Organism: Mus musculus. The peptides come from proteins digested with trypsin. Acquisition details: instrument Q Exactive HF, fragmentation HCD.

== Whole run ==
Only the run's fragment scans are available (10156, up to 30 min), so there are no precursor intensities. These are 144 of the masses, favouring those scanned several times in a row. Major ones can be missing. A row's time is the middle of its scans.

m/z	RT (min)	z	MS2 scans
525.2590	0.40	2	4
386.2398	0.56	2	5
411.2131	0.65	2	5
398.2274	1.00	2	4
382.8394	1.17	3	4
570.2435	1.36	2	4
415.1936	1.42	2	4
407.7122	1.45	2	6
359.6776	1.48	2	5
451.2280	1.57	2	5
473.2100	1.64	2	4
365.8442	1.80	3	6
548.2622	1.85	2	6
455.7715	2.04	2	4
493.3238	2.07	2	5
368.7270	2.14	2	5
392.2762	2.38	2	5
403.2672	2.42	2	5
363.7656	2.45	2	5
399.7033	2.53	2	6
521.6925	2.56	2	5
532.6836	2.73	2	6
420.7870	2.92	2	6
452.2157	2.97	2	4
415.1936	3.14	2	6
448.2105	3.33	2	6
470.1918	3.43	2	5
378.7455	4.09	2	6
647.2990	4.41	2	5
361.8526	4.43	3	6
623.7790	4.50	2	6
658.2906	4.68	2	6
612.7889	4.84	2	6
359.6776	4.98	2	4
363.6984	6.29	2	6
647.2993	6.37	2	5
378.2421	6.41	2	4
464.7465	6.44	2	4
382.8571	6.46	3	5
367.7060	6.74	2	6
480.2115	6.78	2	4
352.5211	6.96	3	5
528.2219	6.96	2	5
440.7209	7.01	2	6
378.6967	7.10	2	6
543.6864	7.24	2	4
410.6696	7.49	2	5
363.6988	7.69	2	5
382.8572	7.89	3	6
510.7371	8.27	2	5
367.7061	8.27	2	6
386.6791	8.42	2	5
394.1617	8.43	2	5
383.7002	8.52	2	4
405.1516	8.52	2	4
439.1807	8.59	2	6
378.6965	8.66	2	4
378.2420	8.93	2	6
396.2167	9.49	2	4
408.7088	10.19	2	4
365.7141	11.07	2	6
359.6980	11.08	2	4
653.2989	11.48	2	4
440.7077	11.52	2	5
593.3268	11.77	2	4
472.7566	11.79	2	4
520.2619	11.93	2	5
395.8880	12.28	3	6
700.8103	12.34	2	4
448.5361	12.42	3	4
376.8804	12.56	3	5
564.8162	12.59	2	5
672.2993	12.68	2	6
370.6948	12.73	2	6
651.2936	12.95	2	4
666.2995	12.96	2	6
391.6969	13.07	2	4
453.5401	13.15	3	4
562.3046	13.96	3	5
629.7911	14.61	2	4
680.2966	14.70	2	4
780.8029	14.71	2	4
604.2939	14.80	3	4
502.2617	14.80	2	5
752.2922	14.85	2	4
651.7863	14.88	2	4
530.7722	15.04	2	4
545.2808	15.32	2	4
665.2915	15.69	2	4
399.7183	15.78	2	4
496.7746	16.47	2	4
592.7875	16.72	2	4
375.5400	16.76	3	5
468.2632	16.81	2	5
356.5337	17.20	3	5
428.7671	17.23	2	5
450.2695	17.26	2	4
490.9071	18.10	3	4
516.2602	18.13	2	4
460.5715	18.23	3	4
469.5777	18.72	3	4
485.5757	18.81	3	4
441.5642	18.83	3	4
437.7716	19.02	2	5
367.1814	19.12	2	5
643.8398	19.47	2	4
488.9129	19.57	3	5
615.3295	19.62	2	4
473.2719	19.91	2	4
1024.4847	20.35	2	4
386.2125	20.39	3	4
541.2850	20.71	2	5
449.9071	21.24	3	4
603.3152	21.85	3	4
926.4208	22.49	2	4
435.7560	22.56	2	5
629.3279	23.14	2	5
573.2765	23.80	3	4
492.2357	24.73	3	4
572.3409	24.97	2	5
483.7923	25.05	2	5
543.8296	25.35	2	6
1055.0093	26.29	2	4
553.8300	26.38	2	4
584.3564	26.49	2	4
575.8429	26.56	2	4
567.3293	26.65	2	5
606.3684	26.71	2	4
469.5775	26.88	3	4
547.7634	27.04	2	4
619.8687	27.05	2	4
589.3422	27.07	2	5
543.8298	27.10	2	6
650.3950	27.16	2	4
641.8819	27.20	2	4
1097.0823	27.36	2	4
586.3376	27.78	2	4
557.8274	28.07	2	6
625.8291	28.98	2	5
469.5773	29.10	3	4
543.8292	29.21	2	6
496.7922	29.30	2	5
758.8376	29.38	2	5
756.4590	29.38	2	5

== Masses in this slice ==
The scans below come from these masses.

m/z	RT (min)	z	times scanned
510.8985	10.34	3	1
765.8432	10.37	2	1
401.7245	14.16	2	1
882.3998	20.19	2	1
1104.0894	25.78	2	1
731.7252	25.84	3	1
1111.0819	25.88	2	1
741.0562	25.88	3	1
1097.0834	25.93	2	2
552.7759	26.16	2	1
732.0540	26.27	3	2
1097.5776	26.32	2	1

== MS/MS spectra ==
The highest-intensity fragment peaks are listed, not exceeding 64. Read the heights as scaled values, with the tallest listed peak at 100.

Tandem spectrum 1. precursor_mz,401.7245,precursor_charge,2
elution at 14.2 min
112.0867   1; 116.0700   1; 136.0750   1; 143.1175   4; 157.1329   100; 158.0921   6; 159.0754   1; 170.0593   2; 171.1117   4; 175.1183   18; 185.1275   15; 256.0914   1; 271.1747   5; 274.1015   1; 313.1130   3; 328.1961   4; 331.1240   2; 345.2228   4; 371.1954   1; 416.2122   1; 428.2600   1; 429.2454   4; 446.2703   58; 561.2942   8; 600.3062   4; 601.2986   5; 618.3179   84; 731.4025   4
Best hit: ALGDTGLR [secure]
Fragment annotation:
ion	m/z
imm. R-NH3	112.0867
internal-LG-CO	143.1175
a2	157.1329
y1-NH3	158.0921
internal-TG	159.0754
internal-LG	171.1117
y1	175.1183
b2	185.1275
internal-GDT-H2O	256.0914
y2-NH3	271.1747
internal-GDT	274.1015
y3-NH3	328.1961
internal-GDTG	331.1240
y3	345.2228
y4-H2O	428.2600
y4-NH3	429.2454
y4	446.2703
y5	561.2942
y6-H2O	600.3062
y6	618.3179
y7	731.4025

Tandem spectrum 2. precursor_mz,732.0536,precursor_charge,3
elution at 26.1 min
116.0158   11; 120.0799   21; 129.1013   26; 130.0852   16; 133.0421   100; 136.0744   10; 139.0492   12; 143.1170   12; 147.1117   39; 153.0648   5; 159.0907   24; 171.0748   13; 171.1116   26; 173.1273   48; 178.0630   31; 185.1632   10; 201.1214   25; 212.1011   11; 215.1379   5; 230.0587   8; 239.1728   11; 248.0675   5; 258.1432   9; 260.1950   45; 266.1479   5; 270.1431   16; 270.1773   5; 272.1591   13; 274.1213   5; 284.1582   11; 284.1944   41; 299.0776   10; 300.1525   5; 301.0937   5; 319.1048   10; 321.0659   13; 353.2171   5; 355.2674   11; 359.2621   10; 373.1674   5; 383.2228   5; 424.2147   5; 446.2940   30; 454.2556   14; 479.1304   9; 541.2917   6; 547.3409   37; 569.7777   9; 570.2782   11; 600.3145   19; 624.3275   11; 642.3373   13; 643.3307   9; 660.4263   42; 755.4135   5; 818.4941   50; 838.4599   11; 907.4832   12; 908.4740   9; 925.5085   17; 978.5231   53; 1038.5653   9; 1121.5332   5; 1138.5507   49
Best hit: LGLVN(deam)SGLTSIC(cam)C(cam)SALTSVLK [probable]
Fragment annotation:
ion	m/z
y1-H2O	129.1013
y1-NH3	130.0852
imm. C(cam)	133.0421
a2	143.1170
y1	147.1117
b2	171.1116
internal-SI-CO	173.1273
internal-SI	201.1214
y4-NH3++	215.1379
internal-C(cam)S-H2O	230.0587
internal-C(cam)S	248.0675
internal-SGL	258.1432
y2	260.1950
internal-GLV	270.1773
internal-GLT	272.1591
internal-IC(cam)	274.1213
b3	284.1944
internal-C(cam)SA-H2O	301.0937
internal-C(cam)SA	319.1048
internal-C(cam)C(cam)	321.0659
y3	359.2621
internal-N(deam)SGL	373.1674
y4	446.2940
internal-C(cam)C(cam)SA	479.1304
y5	547.3409
y10++	569.7777
y10++ isotope	570.2782
b7-H2O	624.3275
b7	642.3373
y6	660.4263
y8	818.4941
b9-H2O	838.4599
y9	978.5231
y10-NH3	1121.5332
y10	1138.5507

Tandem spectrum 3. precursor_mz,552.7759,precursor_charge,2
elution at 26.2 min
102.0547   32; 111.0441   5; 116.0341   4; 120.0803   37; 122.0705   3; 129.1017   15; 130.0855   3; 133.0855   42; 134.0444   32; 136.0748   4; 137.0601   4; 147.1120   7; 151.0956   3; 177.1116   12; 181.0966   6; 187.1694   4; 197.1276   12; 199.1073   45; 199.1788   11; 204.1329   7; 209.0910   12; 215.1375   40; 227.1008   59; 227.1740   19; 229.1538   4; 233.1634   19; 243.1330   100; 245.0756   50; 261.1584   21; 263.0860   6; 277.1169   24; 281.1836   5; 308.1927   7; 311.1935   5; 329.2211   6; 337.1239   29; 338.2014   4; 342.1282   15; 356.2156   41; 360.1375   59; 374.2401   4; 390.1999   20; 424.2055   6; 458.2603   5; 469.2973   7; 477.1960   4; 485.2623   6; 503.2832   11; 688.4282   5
Best hit: LELLFEPED [secure]
Fragment annotation:
ion	m/z
imm. E	102.0547
y1-H2O	116.0341
imm. F	120.0803
y1	134.0444
internal-EP-CO	199.1073
internal-LL-CO	199.1788
internal-EP-H2O	209.0910
a2	215.1375
internal-EP	227.1008
internal-LL	227.1740
internal-LF-CO	233.1634
b2	243.1330
y2-H2O	245.0756
internal-LF	261.1584
y2	263.0860
internal-FE	277.1169
b3-H2O	338.2014
y3-H2O	342.1282
b3	356.2156
y3	360.1375
internal-LLF	374.2401
internal-LFE	390.1999
b4	469.2973
internal-ELLF	503.2832

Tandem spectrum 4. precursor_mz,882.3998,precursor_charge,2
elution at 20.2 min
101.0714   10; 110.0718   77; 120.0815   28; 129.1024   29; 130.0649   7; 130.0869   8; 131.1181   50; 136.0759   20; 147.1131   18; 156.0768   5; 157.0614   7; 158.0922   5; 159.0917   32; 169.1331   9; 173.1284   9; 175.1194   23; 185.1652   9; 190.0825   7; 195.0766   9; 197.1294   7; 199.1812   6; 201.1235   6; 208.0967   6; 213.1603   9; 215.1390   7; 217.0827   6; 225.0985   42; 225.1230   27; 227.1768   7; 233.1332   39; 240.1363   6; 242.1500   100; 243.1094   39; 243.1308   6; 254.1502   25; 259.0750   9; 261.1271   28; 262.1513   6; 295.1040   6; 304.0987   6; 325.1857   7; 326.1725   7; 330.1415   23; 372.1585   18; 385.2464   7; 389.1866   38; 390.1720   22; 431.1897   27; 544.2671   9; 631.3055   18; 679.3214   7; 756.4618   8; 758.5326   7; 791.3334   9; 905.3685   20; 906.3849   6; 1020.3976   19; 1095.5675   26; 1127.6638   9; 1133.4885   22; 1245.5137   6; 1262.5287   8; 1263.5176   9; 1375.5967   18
Best hit: LQM(ox)LELDNC(cam)SLTSHS [secure]
Fragment annotation:
ion	m/z
imm. Q	101.0714
imm. H	110.0718
internal-SL-CO	173.1284
internal-LT-H2O	197.1294
internal-SL	201.1235
internal-LT	215.1390
y2-H2O	225.0985
b2-NH3	225.1230
internal-M(ox)L-CO	233.1332
b2	242.1500
y2	243.1094
internal-M(ox)L	261.1271
b3-CH4SO	325.1857
y3	330.1415
b3-NH3	372.1585
b3	389.1866
y4	431.1897
y5	544.2671
b5	631.3055
y7	791.3334
y8	905.3685
y9	1020.3976
b9	1133.4885
y11-NH3	1245.5137
y11	1262.5287
y12	1375.5967

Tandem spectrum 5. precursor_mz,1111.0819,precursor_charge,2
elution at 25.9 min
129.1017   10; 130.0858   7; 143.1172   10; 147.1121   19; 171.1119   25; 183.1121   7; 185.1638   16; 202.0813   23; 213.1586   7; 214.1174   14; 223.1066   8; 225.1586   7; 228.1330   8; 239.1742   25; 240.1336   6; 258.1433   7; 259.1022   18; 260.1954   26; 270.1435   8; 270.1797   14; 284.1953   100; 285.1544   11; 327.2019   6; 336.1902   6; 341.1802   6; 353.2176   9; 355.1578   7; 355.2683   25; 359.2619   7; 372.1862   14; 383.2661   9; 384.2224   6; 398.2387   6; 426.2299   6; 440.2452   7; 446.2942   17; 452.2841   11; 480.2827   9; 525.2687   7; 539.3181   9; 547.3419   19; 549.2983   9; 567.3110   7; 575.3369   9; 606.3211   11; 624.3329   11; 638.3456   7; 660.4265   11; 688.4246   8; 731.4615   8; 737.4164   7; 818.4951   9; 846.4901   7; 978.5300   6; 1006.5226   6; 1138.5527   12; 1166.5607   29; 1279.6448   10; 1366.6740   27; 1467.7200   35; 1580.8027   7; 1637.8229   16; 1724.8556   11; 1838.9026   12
Compared with scan 2, this peptide measures about 27.01 Da heavier. Recurring here: that scan's b2, b3, y1, y2, y3, y4, y5 and y6.
Best hit: LGLVNSGLTSIC(cam)C(cam)S(fo)ALTSVLK [favoured]; or LGLVNSGLTS(fo)IC(cam)C(cam)SALTSVLK [outside chance]
The doubt is over which residue is modified.
Fragment annotation for the first candidate:
ion	m/z
y1-H2O	129.1017
y1-NH3	130.0858
a2	143.1172
y1	147.1121
b2	171.1119
internal-LV-CO	185.1638
internal-NS	202.0813
internal-LV	213.1586
internal-VN	214.1174
internal-SGL-H2O	240.1336
internal-SGL	258.1433
internal-NSG	259.1022
y2	260.1954
internal-GLV	270.1797
b3	284.1953
internal-LVN	327.2019
a4	355.2683
y3	359.2619
internal-NSGL	372.1862
b4	383.2661
internal-GLVN	384.2224
y4	446.2942
b5-NH3	480.2827
y5	547.3419
b6-NH3	567.3110
b7-NH3	624.3329
y6	660.4265
y7	731.4615
b8-NH3	737.4164
y8	846.4901
y9	1006.5226
y10	1166.5607
y11	1279.6448
y12	1366.6740
y13	1467.7200
y14	1580.8027
y15	1637.8229
y16	1724.8556
y17	1838.9026

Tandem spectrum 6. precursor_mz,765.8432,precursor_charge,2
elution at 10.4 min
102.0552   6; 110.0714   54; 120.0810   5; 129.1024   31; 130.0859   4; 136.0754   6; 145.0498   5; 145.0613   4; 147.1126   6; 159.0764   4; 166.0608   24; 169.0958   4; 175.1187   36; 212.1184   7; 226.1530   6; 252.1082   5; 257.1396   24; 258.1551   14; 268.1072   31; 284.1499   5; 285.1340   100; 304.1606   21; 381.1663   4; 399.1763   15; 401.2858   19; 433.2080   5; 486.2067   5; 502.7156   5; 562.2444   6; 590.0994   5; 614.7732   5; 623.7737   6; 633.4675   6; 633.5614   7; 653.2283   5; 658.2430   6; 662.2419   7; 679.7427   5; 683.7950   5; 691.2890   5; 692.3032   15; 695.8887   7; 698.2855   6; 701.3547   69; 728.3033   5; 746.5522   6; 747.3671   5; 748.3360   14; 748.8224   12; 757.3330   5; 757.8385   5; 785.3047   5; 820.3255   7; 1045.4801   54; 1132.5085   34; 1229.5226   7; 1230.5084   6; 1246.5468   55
Best hit: FHNSPKEEEEER [secure]
Fragment annotation:
ion	m/z
imm. E	102.0552
imm. H	110.0714
imm. F	120.0810
y1	175.1187
internal-PK	226.1530
internal-HN	252.1082
a2	257.1396
b2	285.1340
y2	304.1606
b3-H2O	381.1663
b3	399.1763
y3	433.2080
b4	486.2067
y4	562.2444
y10-H2O++	614.7732
y10++	623.7737
y11-NH3++	683.7950
y5	691.2890
y11++	692.3032
parent-NH3++	757.3330
parent-NH3++ isotope	757.8385
y6	820.3255
y8	1045.4801
y9	1132.5085
y10-NH3	1229.5226
y10	1246.5468

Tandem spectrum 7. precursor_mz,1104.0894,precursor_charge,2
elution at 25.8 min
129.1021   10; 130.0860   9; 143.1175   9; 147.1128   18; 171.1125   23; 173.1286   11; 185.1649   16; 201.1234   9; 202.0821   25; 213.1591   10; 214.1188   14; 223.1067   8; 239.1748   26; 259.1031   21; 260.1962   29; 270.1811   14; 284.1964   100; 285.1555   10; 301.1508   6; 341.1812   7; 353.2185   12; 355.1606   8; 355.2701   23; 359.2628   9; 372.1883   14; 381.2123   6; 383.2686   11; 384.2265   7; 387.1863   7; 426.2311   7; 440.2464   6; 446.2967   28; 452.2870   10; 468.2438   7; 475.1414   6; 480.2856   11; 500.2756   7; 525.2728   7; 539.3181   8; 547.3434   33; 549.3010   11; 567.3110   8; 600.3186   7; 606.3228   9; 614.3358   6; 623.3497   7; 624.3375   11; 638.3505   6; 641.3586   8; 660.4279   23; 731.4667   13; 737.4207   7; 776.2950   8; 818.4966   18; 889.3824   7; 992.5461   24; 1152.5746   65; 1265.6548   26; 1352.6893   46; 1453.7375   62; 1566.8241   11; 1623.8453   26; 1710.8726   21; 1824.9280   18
Compared with scan 2, this peptide measures about 13.03 Da heavier. Recurring here: scan 2's b3, y1, y2, y3, y4, y5, y6 and y8.
Best hit: LGLVNSGLTSIC(cam)C(pam)SALTSVLK [probable]
Fragment annotation:
ion	m/z
y1-H2O	129.1021
y1-NH3	130.0860
a2	143.1175
y1	147.1128
b2	171.1125
internal-SI-CO	173.1286
internal-LV-CO	185.1649
internal-SI	201.1234
internal-NS	202.0821
internal-LV	213.1591
internal-VN	214.1188
internal-NSG	259.1031
y2	260.1962
internal-GLV	270.1811
b3	284.1964
internal-VNS	301.1508
a4	355.2701
y3	359.2628
internal-NSGL	372.1883
b4	383.2686
internal-GLVN	384.2265
y4	446.2967
b5-NH3	480.2856
y5	547.3434
b6-NH3	567.3110
b7-H2O	623.3497
b7-NH3	624.3375
b7	641.3586
y6	660.4279
y7	731.4667
b8-NH3	737.4207
y8	818.4966
y9	992.5461
y10	1152.5746
y11	1265.6548
y12	1352.6893
y13	1453.7375
y14	1566.8241
y15	1623.8453
y16	1710.8726
y17	1824.9280

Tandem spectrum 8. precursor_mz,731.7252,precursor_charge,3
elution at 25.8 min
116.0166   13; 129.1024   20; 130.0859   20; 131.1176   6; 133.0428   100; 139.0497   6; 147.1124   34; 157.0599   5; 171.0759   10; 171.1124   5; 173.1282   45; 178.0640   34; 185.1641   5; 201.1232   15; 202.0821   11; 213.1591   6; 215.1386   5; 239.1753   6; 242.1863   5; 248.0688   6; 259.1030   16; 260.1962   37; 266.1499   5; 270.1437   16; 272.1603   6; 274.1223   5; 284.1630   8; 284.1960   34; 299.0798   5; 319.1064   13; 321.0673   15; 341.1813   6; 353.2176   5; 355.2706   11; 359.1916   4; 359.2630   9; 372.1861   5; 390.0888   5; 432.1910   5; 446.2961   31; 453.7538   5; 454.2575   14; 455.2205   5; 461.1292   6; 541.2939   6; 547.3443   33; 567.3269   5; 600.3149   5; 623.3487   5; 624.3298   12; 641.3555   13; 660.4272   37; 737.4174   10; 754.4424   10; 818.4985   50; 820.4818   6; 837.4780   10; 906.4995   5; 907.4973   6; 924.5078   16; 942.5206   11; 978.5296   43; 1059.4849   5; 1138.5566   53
Compared with scan 2, this peptide measures about 0.99 Da lighter. Shared peaks include scan 2's y2, y3, y4, y5, y6, y8, y9 and y10. Moved by the same mass: scan 2's b7 to 641.3555.
Best hit: LGLVNSGLTSIC(cam)C(cam)SALTSVLK [secure]
Fragment annotation:
ion	m/z
y1-H2O	129.1024
y1-NH3	130.0859
imm. C(cam)	133.0428
y1	147.1124
b2	171.1124
internal-SI-CO	173.1282
internal-LV-CO	185.1641
internal-SI	201.1232
internal-NS	202.0821
internal-LV	213.1591
y4-NH3++	215.1386
y2-H2O	242.1863
internal-C(cam)S	248.0688
internal-NSG	259.1030
y2	260.1962
internal-GLT	272.1603
internal-IC(cam)	274.1223
b3	284.1960
internal-C(cam)SA	319.1064
internal-C(cam)C(cam)	321.0673
internal-SGLT	359.1916
y3	359.2630
internal-NSGL	372.1861
internal-C(cam)SAL	432.1910
y4	446.2961
y5	547.3443
b7-H2O	623.3487
b7-NH3	624.3298
b7	641.3555
y6	660.4272
b8-NH3	737.4174
b8	754.4424
y8	818.4985
b9-H2O	837.4780
b10-H2O	924.5078
b10	942.5206
y9	978.5296
y10	1138.5566

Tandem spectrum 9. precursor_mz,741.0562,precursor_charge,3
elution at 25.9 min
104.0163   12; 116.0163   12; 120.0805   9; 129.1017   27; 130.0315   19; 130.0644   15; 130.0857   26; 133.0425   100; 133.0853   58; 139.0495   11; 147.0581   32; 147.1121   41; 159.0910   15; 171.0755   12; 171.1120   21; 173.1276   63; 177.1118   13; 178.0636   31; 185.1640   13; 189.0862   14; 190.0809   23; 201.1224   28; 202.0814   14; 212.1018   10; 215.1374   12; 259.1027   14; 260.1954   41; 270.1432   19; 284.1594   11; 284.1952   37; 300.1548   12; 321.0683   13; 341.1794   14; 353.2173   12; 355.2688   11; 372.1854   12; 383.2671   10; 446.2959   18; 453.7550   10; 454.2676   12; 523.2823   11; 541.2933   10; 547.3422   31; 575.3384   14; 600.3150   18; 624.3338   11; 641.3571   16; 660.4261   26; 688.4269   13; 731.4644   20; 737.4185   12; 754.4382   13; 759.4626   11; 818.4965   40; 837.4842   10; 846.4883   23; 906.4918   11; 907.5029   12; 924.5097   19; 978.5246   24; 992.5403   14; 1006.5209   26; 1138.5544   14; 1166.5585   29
Best hit: LGLVNSGLTSIC(cam)C(cam)S(fo)ALTSVLK [uncertain]; or LGLVNSGLTS(fo)IC(cam)C(cam)SALTSVLK [outside chance]; or LGLVNSGLTSIC(cam)C(cam)SALT(fo)SVLK [outside chance]; or LGLVNSGLT(fo)SIC(cam)C(cam)SALTSVLK [outside chance]
The doubt is over which residue is modified.
Fragment annotation for the first candidate:
ion	m/z
y1-H2O	129.1017
y1-NH3	130.0857
imm. C(cam)	133.0425
y1	147.1121
b2	171.1120
y4-NH3++	215.1374
internal-NSG	259.1027
y2	260.1954
b3	284.1952
internal-S(fo)AL	300.1548
a4	355.2688
internal-NSGL	372.1854
b4	383.2671
y4	446.2959
y5	547.3422
b7-NH3	624.3338
b7	641.3571
y6	660.4261
y7	731.4644
b8-NH3	737.4185
b8	754.4382
b9-H2O	837.4842
y8	846.4883
b10-H2O	924.5097
y9	1006.5209
y10	1166.5585

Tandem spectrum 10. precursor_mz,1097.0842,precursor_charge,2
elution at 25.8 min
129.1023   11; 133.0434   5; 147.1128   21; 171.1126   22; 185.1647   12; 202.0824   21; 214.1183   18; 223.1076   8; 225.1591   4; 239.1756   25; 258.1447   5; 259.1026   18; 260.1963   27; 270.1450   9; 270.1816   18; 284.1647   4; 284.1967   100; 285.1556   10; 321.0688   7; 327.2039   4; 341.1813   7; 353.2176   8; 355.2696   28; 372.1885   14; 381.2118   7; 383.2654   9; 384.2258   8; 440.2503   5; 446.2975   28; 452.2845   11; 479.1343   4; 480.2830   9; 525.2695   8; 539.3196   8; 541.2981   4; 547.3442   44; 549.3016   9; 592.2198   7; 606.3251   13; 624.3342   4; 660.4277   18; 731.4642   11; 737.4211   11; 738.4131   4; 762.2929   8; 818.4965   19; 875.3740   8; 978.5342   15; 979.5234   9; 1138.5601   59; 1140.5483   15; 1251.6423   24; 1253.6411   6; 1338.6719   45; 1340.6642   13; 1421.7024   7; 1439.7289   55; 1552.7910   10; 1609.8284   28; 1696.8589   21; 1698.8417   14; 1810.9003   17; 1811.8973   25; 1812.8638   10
Same neutral mass as scan 8, in a different charge state and at about the same time. Recurring here: scan 8's y1, y2, y4, y5, y6, y8, y9 and y10.
Best hit: LGLVNSGLTSIC(cam)C(cam)SALTSVLK [secure]
Fragment annotation:
ion	m/z
y1-H2O	129.1023
imm. C(cam)	133.0434
y1	147.1128
b2	171.1126
internal-NS	202.0824
internal-VN	214.1183
internal-SGL	258.1447
internal-NSG	259.1026
y2	260.1963
internal-GLV	270.1816
b3	284.1967
internal-C(cam)C(cam)	321.0688
internal-LVN	327.2039
a4	355.2696
internal-NSGL	372.1885
b4	383.2654
internal-GLVN	384.2258
y4	446.2975
internal-C(cam)C(cam)SA	479.1343
b5-NH3	480.2830
y5	547.3442
b7-NH3	624.3342
y6	660.4277
y7	731.4642
b8-NH3	737.4211
y8	818.4965
y9	978.5342
y10	1138.5601
y11	1251.6423
y12	1338.6719
y13-H2O	1421.7024
y13	1439.7289
y15	1609.8284
y16	1696.8589
y17	1810.9003
y17 isotope	1811.8973

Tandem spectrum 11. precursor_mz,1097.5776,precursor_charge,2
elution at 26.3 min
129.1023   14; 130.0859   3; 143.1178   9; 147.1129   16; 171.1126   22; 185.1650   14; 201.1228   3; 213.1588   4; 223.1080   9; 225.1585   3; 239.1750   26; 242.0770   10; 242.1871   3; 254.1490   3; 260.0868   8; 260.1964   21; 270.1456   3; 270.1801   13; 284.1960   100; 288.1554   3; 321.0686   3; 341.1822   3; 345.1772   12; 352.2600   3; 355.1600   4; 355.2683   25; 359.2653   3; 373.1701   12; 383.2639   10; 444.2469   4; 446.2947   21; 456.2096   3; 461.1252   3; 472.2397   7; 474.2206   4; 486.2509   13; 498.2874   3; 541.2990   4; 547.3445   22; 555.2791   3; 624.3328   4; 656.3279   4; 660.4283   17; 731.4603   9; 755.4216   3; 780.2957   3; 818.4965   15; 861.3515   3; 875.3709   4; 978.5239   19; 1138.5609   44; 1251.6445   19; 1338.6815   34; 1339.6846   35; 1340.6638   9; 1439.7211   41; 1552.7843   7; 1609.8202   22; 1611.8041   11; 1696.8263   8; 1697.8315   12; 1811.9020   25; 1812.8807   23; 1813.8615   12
The same neutral mass as scan 2, at another charge and at about the same time. Recurring here: that scan's y2, y3, y4, y5, y6, y8, y9 and y10.
Best hit: LGLVN(deam)SGLTSIC(cam)C(cam)SALTSVLK [probable]
Fragment annotation:
ion	m/z
y1-H2O	129.1023
y1-NH3	130.0859
a2	143.1178
y1	147.1129
b2	171.1126
internal-LV-CO	185.1650
internal-SI	201.1228
internal-LV	213.1588
internal-N(deam)SG-H2O	242.0770
y2-H2O	242.1871
internal-N(deam)SG	260.0868
y2	260.1964
internal-TSV-H2O	270.1456
internal-GLV	270.1801
b3	284.1960
internal-TSV	288.1554
internal-C(cam)C(cam)	321.0686
a4	355.2683
y3	359.2653
internal-N(deam)SGL	373.1701
b4	383.2639
y4	446.2947
b5	498.2874
y5	547.3445
b7-H2O	624.3328
y6	660.4283
y7	731.4603
b8	755.4216
y8	818.4965
y9	978.5239
y10	1138.5609
y11	1251.6445
y12	1338.6815
y12 isotope	1339.6846
y13	1439.7211
y14	1552.7843
y15	1609.8202
y17	1811.9020

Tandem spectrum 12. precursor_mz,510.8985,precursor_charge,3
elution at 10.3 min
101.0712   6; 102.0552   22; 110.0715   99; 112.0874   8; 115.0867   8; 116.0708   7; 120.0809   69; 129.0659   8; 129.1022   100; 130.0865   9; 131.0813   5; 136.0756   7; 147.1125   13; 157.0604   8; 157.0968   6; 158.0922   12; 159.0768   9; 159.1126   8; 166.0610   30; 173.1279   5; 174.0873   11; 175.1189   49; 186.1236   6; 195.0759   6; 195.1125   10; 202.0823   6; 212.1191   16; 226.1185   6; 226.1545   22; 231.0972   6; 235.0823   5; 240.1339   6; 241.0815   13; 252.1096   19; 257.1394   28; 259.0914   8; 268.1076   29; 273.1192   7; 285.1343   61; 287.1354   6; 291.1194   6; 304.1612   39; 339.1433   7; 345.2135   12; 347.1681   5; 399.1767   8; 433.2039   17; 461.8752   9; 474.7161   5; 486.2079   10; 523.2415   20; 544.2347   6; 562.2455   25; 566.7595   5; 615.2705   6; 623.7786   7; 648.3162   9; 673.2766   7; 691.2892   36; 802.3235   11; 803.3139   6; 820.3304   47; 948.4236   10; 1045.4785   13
The same neutral mass as scan 6, at another charge and at about the same time. The peaks in common include that scan's y1, y2, y3, y4, y5, y6, y8 and y10++.
Best hit: FHNSPKEEEEER [secure]
Fragment annotation:
ion	m/z
imm. E	102.0552
imm. H	110.0715
imm. R-NH3	112.0874
imm. F	120.0809
y1-NH3	158.0922
internal-NS-CO	174.0873
y1	175.1189
internal-NS	202.0823
internal-PK	226.1545
internal-EE-CO	231.0972
internal-EE-H2O	241.0815
internal-HN	252.1096
a2	257.1394
internal-EE	259.0914
b2	285.1343
y2-NH3	287.1354
y2	304.1612
internal-HNS	339.1433
b3	399.1767
y3	433.2039
y11+++	461.8752
y7++	474.7161
b4	486.2079
y8++	523.2415
y4-H2O	544.2347
y4	562.2455
y9++	566.7595
y10-NH3++	615.2705
y10++	623.7786
y5-H2O	673.2766
y5	691.2892
y6-H2O	802.3235
y6	820.3304
y7	948.4236
y8	1045.4785

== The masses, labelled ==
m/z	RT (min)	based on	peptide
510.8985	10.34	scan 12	FHNSPKEEEEER
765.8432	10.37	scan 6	FHNSPKEEEEER
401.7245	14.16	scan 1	ALGDTGLR
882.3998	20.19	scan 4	LQM(ox)LELDNC(cam)SLTSHS
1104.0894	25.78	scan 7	LGLVNSGLTSIC(cam)C(pam)SALTSVLK
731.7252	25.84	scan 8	LGLVNSGLTSIC(cam)C(cam)SALTSVLK
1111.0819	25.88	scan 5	LGLVNSGLTSIC(cam)C(cam)S(fo)ALTSVLK (site uncertain)
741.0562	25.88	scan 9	LGLVNSGLTSIC(cam)C(cam)S(fo)ALTSVLK (site uncertain)
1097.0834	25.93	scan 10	LGLVNSGLTSIC(cam)C(cam)SALTSVLK
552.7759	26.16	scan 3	LELLFEPED
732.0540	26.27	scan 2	LGLVN(deam)SGLTSIC(cam)C(cam)SALTSVLK
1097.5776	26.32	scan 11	LGLVN(deam)SGLTSIC(cam)C(cam)SALTSVLK